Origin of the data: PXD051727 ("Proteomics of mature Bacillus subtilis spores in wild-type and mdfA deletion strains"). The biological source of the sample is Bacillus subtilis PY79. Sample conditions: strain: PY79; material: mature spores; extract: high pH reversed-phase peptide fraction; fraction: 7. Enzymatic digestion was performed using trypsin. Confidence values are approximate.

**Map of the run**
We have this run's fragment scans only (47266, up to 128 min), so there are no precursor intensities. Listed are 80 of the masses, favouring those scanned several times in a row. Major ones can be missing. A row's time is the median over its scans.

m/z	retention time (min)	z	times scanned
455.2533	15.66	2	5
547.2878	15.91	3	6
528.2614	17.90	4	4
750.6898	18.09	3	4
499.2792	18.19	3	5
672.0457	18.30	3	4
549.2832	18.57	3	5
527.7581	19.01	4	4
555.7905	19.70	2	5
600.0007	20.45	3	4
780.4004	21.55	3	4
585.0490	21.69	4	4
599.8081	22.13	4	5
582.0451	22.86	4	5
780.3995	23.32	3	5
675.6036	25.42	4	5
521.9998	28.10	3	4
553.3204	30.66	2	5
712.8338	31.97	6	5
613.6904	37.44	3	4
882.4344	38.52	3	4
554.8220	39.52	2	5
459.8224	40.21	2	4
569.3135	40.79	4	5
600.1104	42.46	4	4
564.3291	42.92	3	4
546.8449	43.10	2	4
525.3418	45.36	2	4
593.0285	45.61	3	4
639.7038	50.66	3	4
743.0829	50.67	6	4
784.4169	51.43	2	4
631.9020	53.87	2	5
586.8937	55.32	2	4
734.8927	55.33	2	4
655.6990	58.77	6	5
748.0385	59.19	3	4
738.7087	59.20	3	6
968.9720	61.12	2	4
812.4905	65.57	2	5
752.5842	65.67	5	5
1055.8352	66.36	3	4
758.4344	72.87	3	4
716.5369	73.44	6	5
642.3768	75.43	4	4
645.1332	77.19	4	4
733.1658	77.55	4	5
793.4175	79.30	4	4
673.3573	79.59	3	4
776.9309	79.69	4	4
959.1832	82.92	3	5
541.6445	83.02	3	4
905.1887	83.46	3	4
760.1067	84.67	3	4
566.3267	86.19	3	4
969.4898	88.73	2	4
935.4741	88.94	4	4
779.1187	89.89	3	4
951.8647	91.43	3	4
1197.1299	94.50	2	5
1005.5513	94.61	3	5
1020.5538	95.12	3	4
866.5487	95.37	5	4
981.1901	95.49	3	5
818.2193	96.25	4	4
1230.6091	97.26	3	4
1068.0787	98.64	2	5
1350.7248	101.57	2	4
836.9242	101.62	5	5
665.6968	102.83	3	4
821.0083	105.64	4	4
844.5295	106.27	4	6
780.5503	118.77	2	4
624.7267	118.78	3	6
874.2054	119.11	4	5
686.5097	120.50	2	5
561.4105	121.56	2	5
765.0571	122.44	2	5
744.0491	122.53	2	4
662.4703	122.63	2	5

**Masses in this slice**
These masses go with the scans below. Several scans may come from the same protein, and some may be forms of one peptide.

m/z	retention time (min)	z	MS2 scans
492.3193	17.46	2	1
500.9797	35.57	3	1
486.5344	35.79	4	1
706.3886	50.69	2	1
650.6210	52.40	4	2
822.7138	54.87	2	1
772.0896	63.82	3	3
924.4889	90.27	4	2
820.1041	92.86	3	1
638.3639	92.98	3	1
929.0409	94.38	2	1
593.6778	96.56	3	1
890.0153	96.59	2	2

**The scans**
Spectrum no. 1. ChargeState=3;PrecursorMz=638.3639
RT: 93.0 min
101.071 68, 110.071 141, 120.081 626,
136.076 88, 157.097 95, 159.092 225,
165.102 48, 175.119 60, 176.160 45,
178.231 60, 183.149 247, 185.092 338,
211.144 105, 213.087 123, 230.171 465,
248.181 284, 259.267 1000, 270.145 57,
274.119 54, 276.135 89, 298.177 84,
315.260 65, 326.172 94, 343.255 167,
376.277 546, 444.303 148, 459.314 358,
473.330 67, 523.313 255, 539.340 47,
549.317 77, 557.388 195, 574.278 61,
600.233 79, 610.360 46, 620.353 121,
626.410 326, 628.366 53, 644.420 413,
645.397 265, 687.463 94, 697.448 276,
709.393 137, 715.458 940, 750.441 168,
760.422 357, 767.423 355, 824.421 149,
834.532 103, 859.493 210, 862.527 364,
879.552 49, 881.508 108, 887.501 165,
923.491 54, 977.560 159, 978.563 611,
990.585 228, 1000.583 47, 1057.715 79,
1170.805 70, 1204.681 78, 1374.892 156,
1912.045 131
Fragment annotation: 376.28 y1 +K[TMT6plex] | 523.31 y2 +M[Oxidation] | 709.39 y3 +W | 824.42 y4 +D | 923.49 y5 +V | 343.26 b1 +[TMT6plex]-I | 444.30 b2 +T | 557.39 b3 +L | 644.42 b4 +S | 715.46 b5 +A | 862.53 b6 +F | 990.59 b7 +Q | 1204.68 b9 +VD | 459.31 y2-CH4SO | 645.40 y3-CH4SO | 760.42 y4-CH4SO | 859.49 y5-CH4SO | 626.41 b4-H2O | 697.45 b5-H2O | 315.26 a1 | 687.46 a5 | 834.53 a6 | 276.14 internal-FQ | 101.07 Imm-Q | 120.08 Imm-F | 159.09 Imm-W | 230.17 intact tag
Putative IDs:
1. [TMT6plex]-ITLSAFQVDWM[Oxidation]K[TMT6plex] (0.90)
From: Alanine racemase 2 (alr2, P94494)

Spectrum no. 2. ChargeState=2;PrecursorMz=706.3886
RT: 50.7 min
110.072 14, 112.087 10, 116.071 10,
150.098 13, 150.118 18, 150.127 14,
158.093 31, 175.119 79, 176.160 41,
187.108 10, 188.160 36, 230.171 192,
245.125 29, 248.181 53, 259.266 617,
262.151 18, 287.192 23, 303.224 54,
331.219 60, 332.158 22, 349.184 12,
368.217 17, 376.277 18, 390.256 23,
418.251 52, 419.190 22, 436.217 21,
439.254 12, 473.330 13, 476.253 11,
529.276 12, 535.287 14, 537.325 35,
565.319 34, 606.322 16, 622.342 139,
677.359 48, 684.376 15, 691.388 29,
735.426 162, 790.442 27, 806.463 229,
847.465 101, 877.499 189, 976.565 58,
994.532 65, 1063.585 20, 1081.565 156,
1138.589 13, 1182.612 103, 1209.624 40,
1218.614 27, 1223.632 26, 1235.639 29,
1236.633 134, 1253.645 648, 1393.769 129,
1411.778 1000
Fragment annotation: 175.12 y1 +R | 262.15 y2 +S | 349.18 y3 +S | 436.22 y4 +S | 535.29 y5 +V | 606.32 y6 +A | 677.36 y7 +A | 790.44 y8 +I | 847.47 y9 +G | 994.53 y10 +F | 1081.57 y11 +S | 331.22 b1 +[TMT6plex]-T | 418.25 b2 +S | 565.32 b3 +F | 622.34 b4 +G | 735.43 b5 +I | 806.46 b6 +A | 877.50 b7 +A | 976.57 b8 +V | 158.09 y1-NH3 | 245.13 y2-NH3 | 332.16 y3-NH3 | 419.19 y4-NH3 | 303.22 a1 | 390.26 a2 | 537.33 a3 | 1411.78 p | 112.09 Imm-R-NH3 | 230.17 intact tag
Putative IDs:
1. [TMT6plex]-TSFGIAAVSSSR (0.99)
From: Uncharacterized protein YlxP (ylxP, P32730)

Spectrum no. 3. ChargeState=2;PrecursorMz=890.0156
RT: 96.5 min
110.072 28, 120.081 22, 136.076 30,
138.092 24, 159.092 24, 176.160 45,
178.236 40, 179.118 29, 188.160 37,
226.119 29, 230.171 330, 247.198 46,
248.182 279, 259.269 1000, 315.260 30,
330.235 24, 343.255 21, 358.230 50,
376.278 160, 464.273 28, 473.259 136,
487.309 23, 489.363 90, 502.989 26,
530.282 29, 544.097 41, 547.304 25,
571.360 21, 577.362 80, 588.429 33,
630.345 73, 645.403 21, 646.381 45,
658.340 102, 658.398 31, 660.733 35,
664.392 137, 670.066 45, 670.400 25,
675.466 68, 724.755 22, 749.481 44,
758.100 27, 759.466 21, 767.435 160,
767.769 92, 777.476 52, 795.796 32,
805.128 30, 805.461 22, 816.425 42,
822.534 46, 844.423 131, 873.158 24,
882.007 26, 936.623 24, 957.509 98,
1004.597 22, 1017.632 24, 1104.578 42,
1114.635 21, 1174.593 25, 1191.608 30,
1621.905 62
Fragment annotation: 376.28 y1 +K[TMT6plex] | 489.36 y2 +L | 588.43 y3 +V | 675.47 y4 +S | 822.53 y5 +F | 358.23 b1 +[TMT6plex]-Q | 473.26 b2 +D | 530.28 b3 +G | 658.34 b4 +Q | 844.42 b5 +W | 957.51 b6 +L | 1104.58 b7 +F | 1191.61 b8 +S | 1174.59 b8-NH3 | 330.24 a1 | 630.35 a4 | 816.43 a5 | 120.08 Imm-F | 159.09 Imm-W | 230.17 intact tag
Putative IDs:
1. [TMT6plex]-QDGQWLFSVLK[TMT6plex] (0.99)
From: Uncharacterized RNA pseudouridine synthase YhcT (yhcT, P54604)

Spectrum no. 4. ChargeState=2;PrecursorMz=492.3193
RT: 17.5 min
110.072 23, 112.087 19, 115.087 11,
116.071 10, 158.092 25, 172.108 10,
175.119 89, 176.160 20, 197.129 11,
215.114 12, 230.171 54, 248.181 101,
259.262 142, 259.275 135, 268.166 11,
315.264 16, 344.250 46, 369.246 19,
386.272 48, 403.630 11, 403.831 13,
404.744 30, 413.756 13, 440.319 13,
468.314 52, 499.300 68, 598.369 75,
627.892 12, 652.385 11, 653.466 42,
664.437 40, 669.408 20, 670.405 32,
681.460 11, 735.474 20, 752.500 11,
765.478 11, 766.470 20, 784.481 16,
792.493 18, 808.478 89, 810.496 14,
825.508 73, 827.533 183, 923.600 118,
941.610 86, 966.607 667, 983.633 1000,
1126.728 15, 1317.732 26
Fragment annotation: 175.12 y1 +R | 499.30 y5 | 598.37 y6 +V | 386.27 b1 +[TMT6plex]-R | 681.46 b4 +VPV | 752.50 b5 +A | 158.09 y1-NH3 | 215.11 y2-NH3 | 468.31 b2-NH3 | 664.44 b4-NH3 | 735.47 b5-NH3 | 792.49 b6-NH3 | 653.47 a4 | 983.63 p | 112.09 Imm-R-NH3 | 230.17 intact tag
Putative IDs:
1. [TMT6plex]-RVPVAGR (0.90)
From: Alanine racemase 2 (alr2, P94494)

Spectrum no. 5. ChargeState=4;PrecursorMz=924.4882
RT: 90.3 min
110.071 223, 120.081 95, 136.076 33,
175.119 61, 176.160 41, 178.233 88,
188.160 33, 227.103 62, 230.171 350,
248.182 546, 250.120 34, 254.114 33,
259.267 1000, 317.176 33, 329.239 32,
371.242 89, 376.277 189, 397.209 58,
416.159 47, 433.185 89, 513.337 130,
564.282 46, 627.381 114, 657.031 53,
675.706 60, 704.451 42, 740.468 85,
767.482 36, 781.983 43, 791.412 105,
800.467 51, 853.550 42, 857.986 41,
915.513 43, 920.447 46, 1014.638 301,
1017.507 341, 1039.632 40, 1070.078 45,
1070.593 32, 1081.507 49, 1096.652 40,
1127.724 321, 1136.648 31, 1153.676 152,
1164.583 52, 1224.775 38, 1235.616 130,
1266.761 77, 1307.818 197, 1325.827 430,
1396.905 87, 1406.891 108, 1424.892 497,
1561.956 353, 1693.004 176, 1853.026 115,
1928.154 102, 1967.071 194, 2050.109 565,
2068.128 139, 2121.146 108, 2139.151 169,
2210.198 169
Fragment annotation: 175.12 y1 +R | 1081.51 y9 | 1014.64 b5 | 1127.72 b6 +L | 1224.78 b7 +P | 1325.83 b8 +T | 1424.89 b9 +V | 1561.96 b10 +H | 1693.00 b11 +M | 1853.03 b12 +C[Carbamidomethyl] | 1967.07 b13 +N | 2068.13 b14 +T | 2139.15 b15 +A | 1070.08 b15^2+ | 2210.20 b16 +A | 371.24 y3-CH4SO | 791.41 y7-CH4SO | 920.45 y8-CH4SO | 1017.51 y9-CH4SO | 1235.62 y11-CH4SO | 1307.82 b8-H2O | 1406.89 b9-H2O | 2050.11 b14-H2O | 2121.15 b15-H2O | 1396.91 a9 | 227.10 internal-PE | 110.07 Imm-H | 120.08 Imm-F | 230.17 intact tag
Putative IDs:
1. [TMT6plex]-K[TMT6plex]QGIELPTVHMC[Carbamidomethyl]NTAAAIAFPEFSADM[Oxidation]IR at M+2 (0.90)
From: Alanine racemase 2 (alr2, P94494)

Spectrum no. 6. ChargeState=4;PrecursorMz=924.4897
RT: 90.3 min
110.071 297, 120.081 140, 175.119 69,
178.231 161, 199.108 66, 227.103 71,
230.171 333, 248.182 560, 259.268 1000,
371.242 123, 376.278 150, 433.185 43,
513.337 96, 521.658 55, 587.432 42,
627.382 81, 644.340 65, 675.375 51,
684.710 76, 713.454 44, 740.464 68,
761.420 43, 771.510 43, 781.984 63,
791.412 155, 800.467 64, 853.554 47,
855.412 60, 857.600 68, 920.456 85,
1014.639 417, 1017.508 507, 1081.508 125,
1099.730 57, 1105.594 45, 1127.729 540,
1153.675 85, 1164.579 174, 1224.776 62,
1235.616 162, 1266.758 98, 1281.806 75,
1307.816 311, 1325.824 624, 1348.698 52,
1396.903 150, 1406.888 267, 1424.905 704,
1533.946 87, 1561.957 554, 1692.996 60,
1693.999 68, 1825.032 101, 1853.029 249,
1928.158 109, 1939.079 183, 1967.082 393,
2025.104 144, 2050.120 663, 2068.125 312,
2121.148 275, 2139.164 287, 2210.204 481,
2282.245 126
Fragment annotation: 175.12 y1 +R | 855.41 y7 | 1081.51 y9 +PE | 587.43 b1 +[TMT6plex]-K[TMT6plex] | 1014.64 b5 | 1127.73 b6 +L | 1224.78 b7 +P | 1325.82 b8 +T | 1424.91 b9 +V | 1561.96 b10 +H | 1693.00 b11 +M | 1853.03 b12 +C[Carbamidomethyl] | 1967.08 b13 +N | 2068.13 b14 +T | 2139.16 b15 +A | 2210.20 b16 +A | 1105.59 b16^2+ | 371.24 y3-CH4SO | 644.34 y6-CH4SO | 791.41 y7-CH4SO | 920.46 y8-CH4SO | 1017.51 y9-CH4SO | 1164.58 y10-CH4SO | 1235.62 y11-CH4SO | 1348.70 y12-CH4SO | 1307.82 b8-H2O | 1406.89 b9-H2O | 2050.12 b14-H2O | 2121.15 b15-H2O | 1099.73 a6 | 1396.90 a9 | 1825.03 a12 | 1939.08 a13 | 199.11 internal-PT | 227.10 internal-PE | 110.07 Imm-H | 120.08 Imm-F | 230.17 intact tag | 1694.00 b11 iso1
Putative IDs:
1. [TMT6plex]-K[TMT6plex]QGIELPTVHMC[Carbamidomethyl]NTAAAIAFPEFSADM[Oxidation]IR at M+2 (0.90)
From: Alanine racemase 2 (alr2, P94494)

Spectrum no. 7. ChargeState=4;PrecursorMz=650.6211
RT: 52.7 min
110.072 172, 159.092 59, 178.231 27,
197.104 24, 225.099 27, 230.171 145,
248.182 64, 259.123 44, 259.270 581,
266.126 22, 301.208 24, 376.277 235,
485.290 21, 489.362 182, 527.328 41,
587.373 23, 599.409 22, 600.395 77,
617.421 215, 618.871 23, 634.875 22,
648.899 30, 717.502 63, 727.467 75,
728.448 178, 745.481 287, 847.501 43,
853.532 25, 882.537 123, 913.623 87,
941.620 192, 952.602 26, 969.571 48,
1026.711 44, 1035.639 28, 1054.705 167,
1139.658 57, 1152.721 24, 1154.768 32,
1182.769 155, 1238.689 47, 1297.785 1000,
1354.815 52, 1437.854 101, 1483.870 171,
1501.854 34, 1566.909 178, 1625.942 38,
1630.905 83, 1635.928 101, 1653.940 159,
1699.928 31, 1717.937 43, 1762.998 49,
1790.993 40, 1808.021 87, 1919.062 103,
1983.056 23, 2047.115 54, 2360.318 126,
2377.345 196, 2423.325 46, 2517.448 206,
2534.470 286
Fragment annotation: 376.28 y1 +K[TMT6plex] | 489.36 y2 +I | 617.42 y3 +Q | 745.48 y4 +Q | 882.54 y5 +H | 969.57 y6 +S | 485.29 y6^2+ | 301.21 b1 +[TMT6plex]-A | 941.62 b5 | 1054.71 b6 +I | 1182.77 b7 +Q | 1297.79 b8 +D | 1483.87 b9 +W | 1630.91 b10 +M[Oxidation] | 1717.94 b11 +S | 1983.06 b13 +HQ | 599.41 y3-H2O | 600.40 y3-NH3 | 727.47 y4-H2O | 728.45 y4-NH3 | 1238.69 y8-CH4SO | 1566.91 b10-CH4SO | 1653.94 b11-CH4SO | 1699.93 b11-H2O | 1790.99 b12-CH4SO | 1919.06 b13-CH4SO | 2047.12 b14-CH4SO | 717.50 a3 | 913.62 a5 | 1026.71 a6 | 1154.77 a7 | 197.10 internal-SH-CO | 225.10 internal-SH | 266.13 internal-HQ | 110.07 Imm-H | 159.09 Imm-W | 230.17 intact tag
Putative IDs:
1. [TMT6plex]-ASK[TMT6plex]PVIQDWM[Oxidation]SHQQIK[TMT6plex] (0.99)
From: Uncharacterized RNA pseudouridine synthase YhcT (yhcT, P54604)

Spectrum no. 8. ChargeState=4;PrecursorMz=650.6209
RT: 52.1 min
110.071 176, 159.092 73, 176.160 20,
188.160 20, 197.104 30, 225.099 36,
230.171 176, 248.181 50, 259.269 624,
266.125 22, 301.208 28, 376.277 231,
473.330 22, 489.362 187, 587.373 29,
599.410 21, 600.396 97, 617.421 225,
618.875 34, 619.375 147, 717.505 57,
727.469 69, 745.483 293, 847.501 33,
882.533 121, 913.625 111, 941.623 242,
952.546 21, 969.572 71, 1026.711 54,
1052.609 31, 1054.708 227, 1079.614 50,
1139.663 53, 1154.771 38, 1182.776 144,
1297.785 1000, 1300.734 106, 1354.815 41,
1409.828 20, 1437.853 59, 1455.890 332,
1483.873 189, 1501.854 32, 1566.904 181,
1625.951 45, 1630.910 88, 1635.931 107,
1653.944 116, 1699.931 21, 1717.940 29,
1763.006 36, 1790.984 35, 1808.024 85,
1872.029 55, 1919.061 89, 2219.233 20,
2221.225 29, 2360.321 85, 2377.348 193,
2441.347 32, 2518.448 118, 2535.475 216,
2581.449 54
The same precursor as scan 7. Shared peaks include scan 7's b9, b10, b11, y1, y2, y3, y5 and y6.
Fragment annotation: 376.28 y1 +K[TMT6plex] | 489.36 y2 +I | 617.42 y3 +Q | 882.53 y5 +HQ | 969.57 y6 +S | 301.21 b1 +[TMT6plex]-A | 941.62 b5 | 1054.71 b6 +I | 1182.78 b7 +Q | 1297.79 b8 +D | 1483.87 b9 +W | 1630.91 b10 +M[Oxidation] | 1717.94 b11 +S | 599.41 y3-H2O | 600.40 y3-NH3 | 727.47 y4-H2O | 952.55 y6-NH3 | 1052.61 y7-CH4SO | 1790.98 y13-CH4SO | 1566.90 b10-CH4SO | 1653.94 b11-CH4SO | 1699.93 b11-H2O | 1919.06 b13-CH4SO | 717.51 a3 | 913.63 a5 | 1026.71 a6 | 1154.77 a7 | 197.10 internal-SH-CO | 225.10 internal-SH | 266.13 internal-HQ | 110.07 Imm-H | 159.09 Imm-W | 230.17 intact tag
Putative IDs:
1. [TMT6plex]-ASK[TMT6plex]PVIQDWM[Oxidation]SHQQIK[TMT6plex] (0.99)
From: Uncharacterized RNA pseudouridine synthase YhcT (yhcT, P54604)

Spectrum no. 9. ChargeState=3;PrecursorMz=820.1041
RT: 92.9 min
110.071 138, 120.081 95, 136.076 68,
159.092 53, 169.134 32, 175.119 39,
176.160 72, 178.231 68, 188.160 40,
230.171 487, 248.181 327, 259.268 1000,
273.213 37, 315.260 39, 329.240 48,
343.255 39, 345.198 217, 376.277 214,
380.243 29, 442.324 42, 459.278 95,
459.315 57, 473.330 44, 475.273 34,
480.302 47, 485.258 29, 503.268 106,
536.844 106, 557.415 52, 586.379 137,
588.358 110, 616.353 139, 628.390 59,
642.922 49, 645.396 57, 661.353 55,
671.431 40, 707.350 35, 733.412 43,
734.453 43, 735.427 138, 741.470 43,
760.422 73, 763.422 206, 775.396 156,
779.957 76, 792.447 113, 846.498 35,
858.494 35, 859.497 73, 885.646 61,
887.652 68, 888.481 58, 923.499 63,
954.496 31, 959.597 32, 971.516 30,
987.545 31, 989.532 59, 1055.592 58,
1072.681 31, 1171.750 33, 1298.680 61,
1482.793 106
Fragment annotation: 376.28 y1 +K[TMT6plex] | 459.28 b3 +[TMT6plex]-SAA | 661.35 b4 +W[Oxidation] | 775.40 b5 +N | 888.48 b6 +I | 989.53 b7 +T | 459.32 y2-CH4SO | 645.40 y3-CH4SO | 760.42 y4-CH4SO | 987.55 y6-CH4SO | 971.52 b7-H2O | 120.08 Imm-F | 159.09 Imm-W | 230.17 intact tag
Putative IDs:
1. [TMT6plex]-SAAW[Oxidation]NITLSAFQVDWM[Oxidation]K[TMT6plex] (0.35)
From: Alanine racemase 2 (alr2, P94494), if the peptide is right

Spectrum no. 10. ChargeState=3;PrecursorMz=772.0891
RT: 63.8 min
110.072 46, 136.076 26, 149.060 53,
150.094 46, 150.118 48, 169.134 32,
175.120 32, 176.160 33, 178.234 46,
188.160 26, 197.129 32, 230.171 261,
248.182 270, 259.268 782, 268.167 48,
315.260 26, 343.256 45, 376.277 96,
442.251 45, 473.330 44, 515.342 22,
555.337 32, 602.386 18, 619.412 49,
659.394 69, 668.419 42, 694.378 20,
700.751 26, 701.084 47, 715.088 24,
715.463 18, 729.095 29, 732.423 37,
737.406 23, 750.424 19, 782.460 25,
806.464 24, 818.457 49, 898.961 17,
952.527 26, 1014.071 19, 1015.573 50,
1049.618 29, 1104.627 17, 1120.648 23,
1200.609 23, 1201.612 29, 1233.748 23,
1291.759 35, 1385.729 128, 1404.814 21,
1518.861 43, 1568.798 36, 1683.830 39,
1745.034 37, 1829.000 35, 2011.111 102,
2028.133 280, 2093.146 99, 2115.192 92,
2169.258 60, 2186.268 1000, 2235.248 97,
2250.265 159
Fragment annotation: no ion series assigned
Putative IDs: unknown

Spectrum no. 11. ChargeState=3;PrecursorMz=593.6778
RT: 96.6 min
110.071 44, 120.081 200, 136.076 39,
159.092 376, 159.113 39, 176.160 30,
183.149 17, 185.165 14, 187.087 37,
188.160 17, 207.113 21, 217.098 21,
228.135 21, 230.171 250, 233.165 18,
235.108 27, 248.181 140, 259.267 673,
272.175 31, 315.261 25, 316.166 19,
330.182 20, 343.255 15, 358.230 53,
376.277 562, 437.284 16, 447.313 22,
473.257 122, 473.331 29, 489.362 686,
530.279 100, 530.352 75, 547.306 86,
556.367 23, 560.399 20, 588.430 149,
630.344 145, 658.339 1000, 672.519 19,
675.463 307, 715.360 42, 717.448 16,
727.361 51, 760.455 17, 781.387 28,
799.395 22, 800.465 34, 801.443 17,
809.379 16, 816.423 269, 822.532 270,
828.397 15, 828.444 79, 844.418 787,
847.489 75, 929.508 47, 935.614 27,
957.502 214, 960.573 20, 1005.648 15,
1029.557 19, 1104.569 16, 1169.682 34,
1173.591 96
Same neutral mass as scan 3, in a different charge state and at about the same time. Shared peaks include that scan's b5, b6, b7, y1, y2, y3, y4 and y5.
Fragment annotation: 376.28 y1 +K[TMT6plex] | 489.36 y2 +L | 588.43 y3 +V | 675.46 y4 +S | 822.53 y5 +F | 935.61 y6 +L | 358.23 b1 +[TMT6plex]-Q | 473.26 b2 +D | 530.28 b3 +G | 658.34 b4 +Q | 844.42 b5 +W | 957.50 b6 +L | 1104.57 b7 +F | 1173.59 b8-H2O | 630.34 a4 | 816.42 a5 | 929.51 a6 | 207.11 internal-FS-CO | 217.10 internal-FS-H2O | 235.11 internal-FS | 120.08 Imm-F | 159.09 Imm-W | 230.17 intact tag
Putative IDs:
1. [TMT6plex]-QDGQWLFSVLK[TMT6plex] (0.99)
From: Uncharacterized RNA pseudouridine synthase YhcT (yhcT, P54604)

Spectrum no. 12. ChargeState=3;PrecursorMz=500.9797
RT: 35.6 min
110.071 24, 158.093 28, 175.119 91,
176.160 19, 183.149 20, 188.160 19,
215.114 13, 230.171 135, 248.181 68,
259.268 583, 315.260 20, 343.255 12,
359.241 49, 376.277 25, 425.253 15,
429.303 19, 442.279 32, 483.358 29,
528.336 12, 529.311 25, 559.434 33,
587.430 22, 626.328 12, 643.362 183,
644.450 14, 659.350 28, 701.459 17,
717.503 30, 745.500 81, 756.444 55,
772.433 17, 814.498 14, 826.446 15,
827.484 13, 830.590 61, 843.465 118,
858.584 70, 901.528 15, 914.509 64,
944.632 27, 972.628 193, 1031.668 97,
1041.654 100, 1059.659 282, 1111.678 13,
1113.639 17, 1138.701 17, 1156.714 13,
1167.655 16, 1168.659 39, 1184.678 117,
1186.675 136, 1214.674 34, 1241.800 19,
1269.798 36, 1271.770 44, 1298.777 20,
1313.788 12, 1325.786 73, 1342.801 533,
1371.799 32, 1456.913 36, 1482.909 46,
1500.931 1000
Fragment annotation: 175.12 y1 +R | 442.28 y4 +PIG | 529.31 y5 +S | 756.44 y7 +IN | 914.51 y9 +GT | 587.43 b1 +[TMT6plex]-K[TMT6plex] | 644.45 b2 +G | 745.50 b3 +T | 858.58 b4 +I | 972.63 b5 +N | 1059.66 b6 +S | 1156.71 b7 +P | 1269.80 b8 +I | 158.09 y1-NH3 | 215.11 y2-NH3 | 425.25 y4-NH3 | 626.33 y6-NH3 | 1041.65 b6-H2O | 1138.70 b7-H2O | 559.43 a1 | 717.50 a3 | 830.59 a4 | 944.63 a5 | 1031.67 a6 | 1241.80 a8 | 1500.93 p | 230.17 intact tag
Putative IDs:
1. [TMT6plex]-K[TMT6plex]GTINSPIGR (0.99)
From: Uncharacterized RNA pseudouridine synthase YhcT (yhcT, P54604)
Likely co-fragmented peptide: [TMT6plex]-LGGADIAR (2+, m/z 501.30): 359.24 y3 | 528.34 b4 | 643.36 b5 | 659.35 y7 | 827.48 b7

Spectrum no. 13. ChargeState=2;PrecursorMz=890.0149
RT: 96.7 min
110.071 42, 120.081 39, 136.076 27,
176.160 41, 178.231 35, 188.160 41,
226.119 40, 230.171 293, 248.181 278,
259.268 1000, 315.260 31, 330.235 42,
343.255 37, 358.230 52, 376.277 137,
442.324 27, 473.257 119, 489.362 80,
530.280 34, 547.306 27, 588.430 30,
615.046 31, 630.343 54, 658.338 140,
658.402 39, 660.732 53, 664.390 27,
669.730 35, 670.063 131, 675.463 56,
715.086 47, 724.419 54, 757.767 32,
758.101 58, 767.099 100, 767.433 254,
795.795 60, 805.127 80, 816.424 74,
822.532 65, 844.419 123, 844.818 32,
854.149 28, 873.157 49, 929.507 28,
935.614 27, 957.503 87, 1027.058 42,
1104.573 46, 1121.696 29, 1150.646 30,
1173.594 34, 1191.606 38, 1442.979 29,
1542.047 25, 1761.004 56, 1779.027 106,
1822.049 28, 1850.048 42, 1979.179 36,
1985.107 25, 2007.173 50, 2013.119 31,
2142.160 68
The same precursor as scan 3 and at about the same time. Shared peaks include scan 3's b6, b7, b8, y1, y2, y3, y4 and y5.
Fragment annotation: 376.28 y1 +K[TMT6plex] | 489.36 y2 +L | 588.43 y3 +V | 675.46 y4 +S | 822.53 y5 +F | 935.61 y6 +L | 1121.70 y7 +W | 358.23 b1 +[TMT6plex]-Q | 473.26 b2 +D | 530.28 b3 +G | 658.34 b4 +Q | 844.42 b5 +W | 957.50 b6 +L | 1104.57 b7 +F | 1191.61 b8 +S | 1173.59 b8-H2O | 330.24 a1 | 630.34 a4 | 816.42 a5 | 929.51 a6 | 1779.03 p | 120.08 Imm-F | 230.17 intact tag
Putative IDs:
1. [TMT6plex]-QDGQWLFSVLK[TMT6plex] (0.99)
From: Uncharacterized RNA pseudouridine synthase YhcT (yhcT, P54604)

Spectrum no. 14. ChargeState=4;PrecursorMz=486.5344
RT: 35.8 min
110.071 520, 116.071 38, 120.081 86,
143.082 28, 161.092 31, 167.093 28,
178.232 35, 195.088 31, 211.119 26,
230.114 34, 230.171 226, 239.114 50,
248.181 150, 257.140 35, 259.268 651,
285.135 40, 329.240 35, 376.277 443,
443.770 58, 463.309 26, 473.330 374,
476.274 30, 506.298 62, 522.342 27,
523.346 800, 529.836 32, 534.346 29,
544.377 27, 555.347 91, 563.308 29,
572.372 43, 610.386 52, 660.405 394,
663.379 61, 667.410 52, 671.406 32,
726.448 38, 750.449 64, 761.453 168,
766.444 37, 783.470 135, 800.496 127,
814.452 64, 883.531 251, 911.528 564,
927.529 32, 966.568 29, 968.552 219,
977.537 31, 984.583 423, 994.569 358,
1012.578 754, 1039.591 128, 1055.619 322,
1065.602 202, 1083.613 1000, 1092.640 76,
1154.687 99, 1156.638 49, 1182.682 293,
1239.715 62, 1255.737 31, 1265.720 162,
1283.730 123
Fragment annotation: 376.28 y1 +K[TMT6plex] | 523.35 y2 +F | 660.41 y3 +H | 761.45 y4 +T | 572.37 b3 +[TMT6plex]-RVS | 726.45 b5 +PG | 783.47 b6 +G | 911.53 b7 +Q | 1012.58 b8 +T | 1083.61 b9 +A | 1182.68 b10 +V | 1283.73 b11 +T | 555.35 b3-NH3 | 766.44 b6-NH3 | 994.57 b8-H2O | 1065.60 b9-H2O | 1265.72 b11-H2O | 544.38 a3 | 883.53 a7 | 984.58 a8 | 1055.62 a9 | 1154.69 a10 | 1255.74 a11 | 211.12 internal-TH-CO | 230.11 internal-QT | 239.11 internal-TH | 257.14 internal-HF-CO | 285.14 internal-HF | 110.07 Imm-H | 120.08 Imm-F | 230.17 intact tag
Putative IDs:
1. [TMT6plex]-RVSPGGQTAVTHFK[TMT6plex] (0.99)
From: Uncharacterized RNA pseudouridine synthase YhcT (yhcT, P54604)

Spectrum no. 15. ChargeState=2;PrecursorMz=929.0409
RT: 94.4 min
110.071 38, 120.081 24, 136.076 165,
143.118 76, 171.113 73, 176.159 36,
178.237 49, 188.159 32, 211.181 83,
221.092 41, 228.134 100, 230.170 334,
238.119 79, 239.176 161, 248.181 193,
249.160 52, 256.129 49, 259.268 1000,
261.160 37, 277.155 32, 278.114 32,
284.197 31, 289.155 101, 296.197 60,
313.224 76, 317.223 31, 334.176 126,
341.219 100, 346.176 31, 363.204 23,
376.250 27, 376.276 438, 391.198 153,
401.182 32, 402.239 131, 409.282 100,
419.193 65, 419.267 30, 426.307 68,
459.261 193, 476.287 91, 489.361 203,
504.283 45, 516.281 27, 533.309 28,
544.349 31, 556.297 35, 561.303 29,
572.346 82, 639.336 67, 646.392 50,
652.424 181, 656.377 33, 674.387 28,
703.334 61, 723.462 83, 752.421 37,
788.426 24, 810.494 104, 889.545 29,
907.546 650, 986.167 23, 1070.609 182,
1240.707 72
Fragment annotation: 376.28 y1 +K[TMT6plex] | 489.36 y2 +I | 652.42 y3 +Y | 723.46 y4 +A | 810.49 y5 +S | 907.55 y6 +P | 1070.61 y7 +Y | 1240.71 y9 +GL | 171.11 b2 +LG | 284.20 b3 +I | 341.22 b4 +G | 674.39 b7 +LYG | 656.38 b7-H2O | 143.12 a2 | 313.22 a4 | 646.39 a7 | 228.13 internal-GIG | 238.12 internal-PSA-H2O | 256.13 internal-PSA | 334.18 internal-GLY | 391.20 internal-GLYG | 419.19 internal-YPSA | 136.08 Imm-Y | 230.17 intact tag
Putative IDs:
1. LGIGLYGLYPSAYIK[TMT6plex] (0.98)
From: Alanine racemase 2 (alr2, P94494)

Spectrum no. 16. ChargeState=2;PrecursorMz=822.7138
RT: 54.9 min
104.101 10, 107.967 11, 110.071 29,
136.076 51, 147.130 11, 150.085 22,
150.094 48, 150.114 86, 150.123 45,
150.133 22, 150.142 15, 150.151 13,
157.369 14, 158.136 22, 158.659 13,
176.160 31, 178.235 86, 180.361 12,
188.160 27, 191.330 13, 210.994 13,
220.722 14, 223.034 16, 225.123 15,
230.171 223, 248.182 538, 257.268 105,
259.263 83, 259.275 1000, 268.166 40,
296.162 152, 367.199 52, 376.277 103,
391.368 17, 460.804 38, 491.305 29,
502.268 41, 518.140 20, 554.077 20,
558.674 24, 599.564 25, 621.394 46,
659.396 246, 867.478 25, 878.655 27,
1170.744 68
Fragment annotation: no ion series assigned
Putative IDs: no peptide assigned

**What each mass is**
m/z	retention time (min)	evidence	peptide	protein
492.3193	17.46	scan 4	[TMT6plex]-RVPVAGR	alr2
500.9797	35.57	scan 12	[TMT6plex]-K[TMT6plex]GTINSPIGR	yhcT
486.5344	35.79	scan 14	[TMT6plex]-RVSPGGQTAVTHFK[TMT6plex]	yhcT
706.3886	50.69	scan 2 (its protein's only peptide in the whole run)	[TMT6plex]-TSFGIAAVSSSR	ylxP (rests on one peptide)
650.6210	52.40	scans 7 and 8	[TMT6plex]-ASK[TMT6plex]PVIQDWM[Oxidation]SHQQIK[TMT6plex]	yhcT
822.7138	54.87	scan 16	unassigned	-
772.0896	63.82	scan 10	unassigned	-
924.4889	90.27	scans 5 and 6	[TMT6plex]-K[TMT6plex]QGIELPTVHMC[Carbamidomethyl]NTAAAIAFPEFSADM[Oxidation]IR at M+2	alr2
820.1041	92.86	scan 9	[TMT6plex]-SAAW[Oxidation]NITLSAFQVDWM[Oxidation]K[TMT6plex] (only a guess)	alr2, if the peptide is right
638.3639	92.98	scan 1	[TMT6plex]-ITLSAFQVDWM[Oxidation]K[TMT6plex]	alr2
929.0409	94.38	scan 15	LGIGLYGLYPSAYIK[TMT6plex]	alr2
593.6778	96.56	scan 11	[TMT6plex]-QDGQWLFSVLK[TMT6plex]	yhcT
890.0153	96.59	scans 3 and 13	[TMT6plex]-QDGQWLFSVLK[TMT6plex]	yhcT

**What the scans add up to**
- Scans 1, 4, 5, 6 and 15: 4 peptides of Alanine racemase 2 (alr2, P94494). These scans cover residues 101-112, 197-240 and 311-317 of its 394 residues. Scan 9 may belong here too.
- Scans 3, 7, 8, 11, 12, 13 and 14: 4 peptides of Uncharacterized RNA pseudouridine synthase YhcT (yhcT, P54604). These scans cover residues 16-26, 31-46, 182-191 and 200-213 of its 302 residues.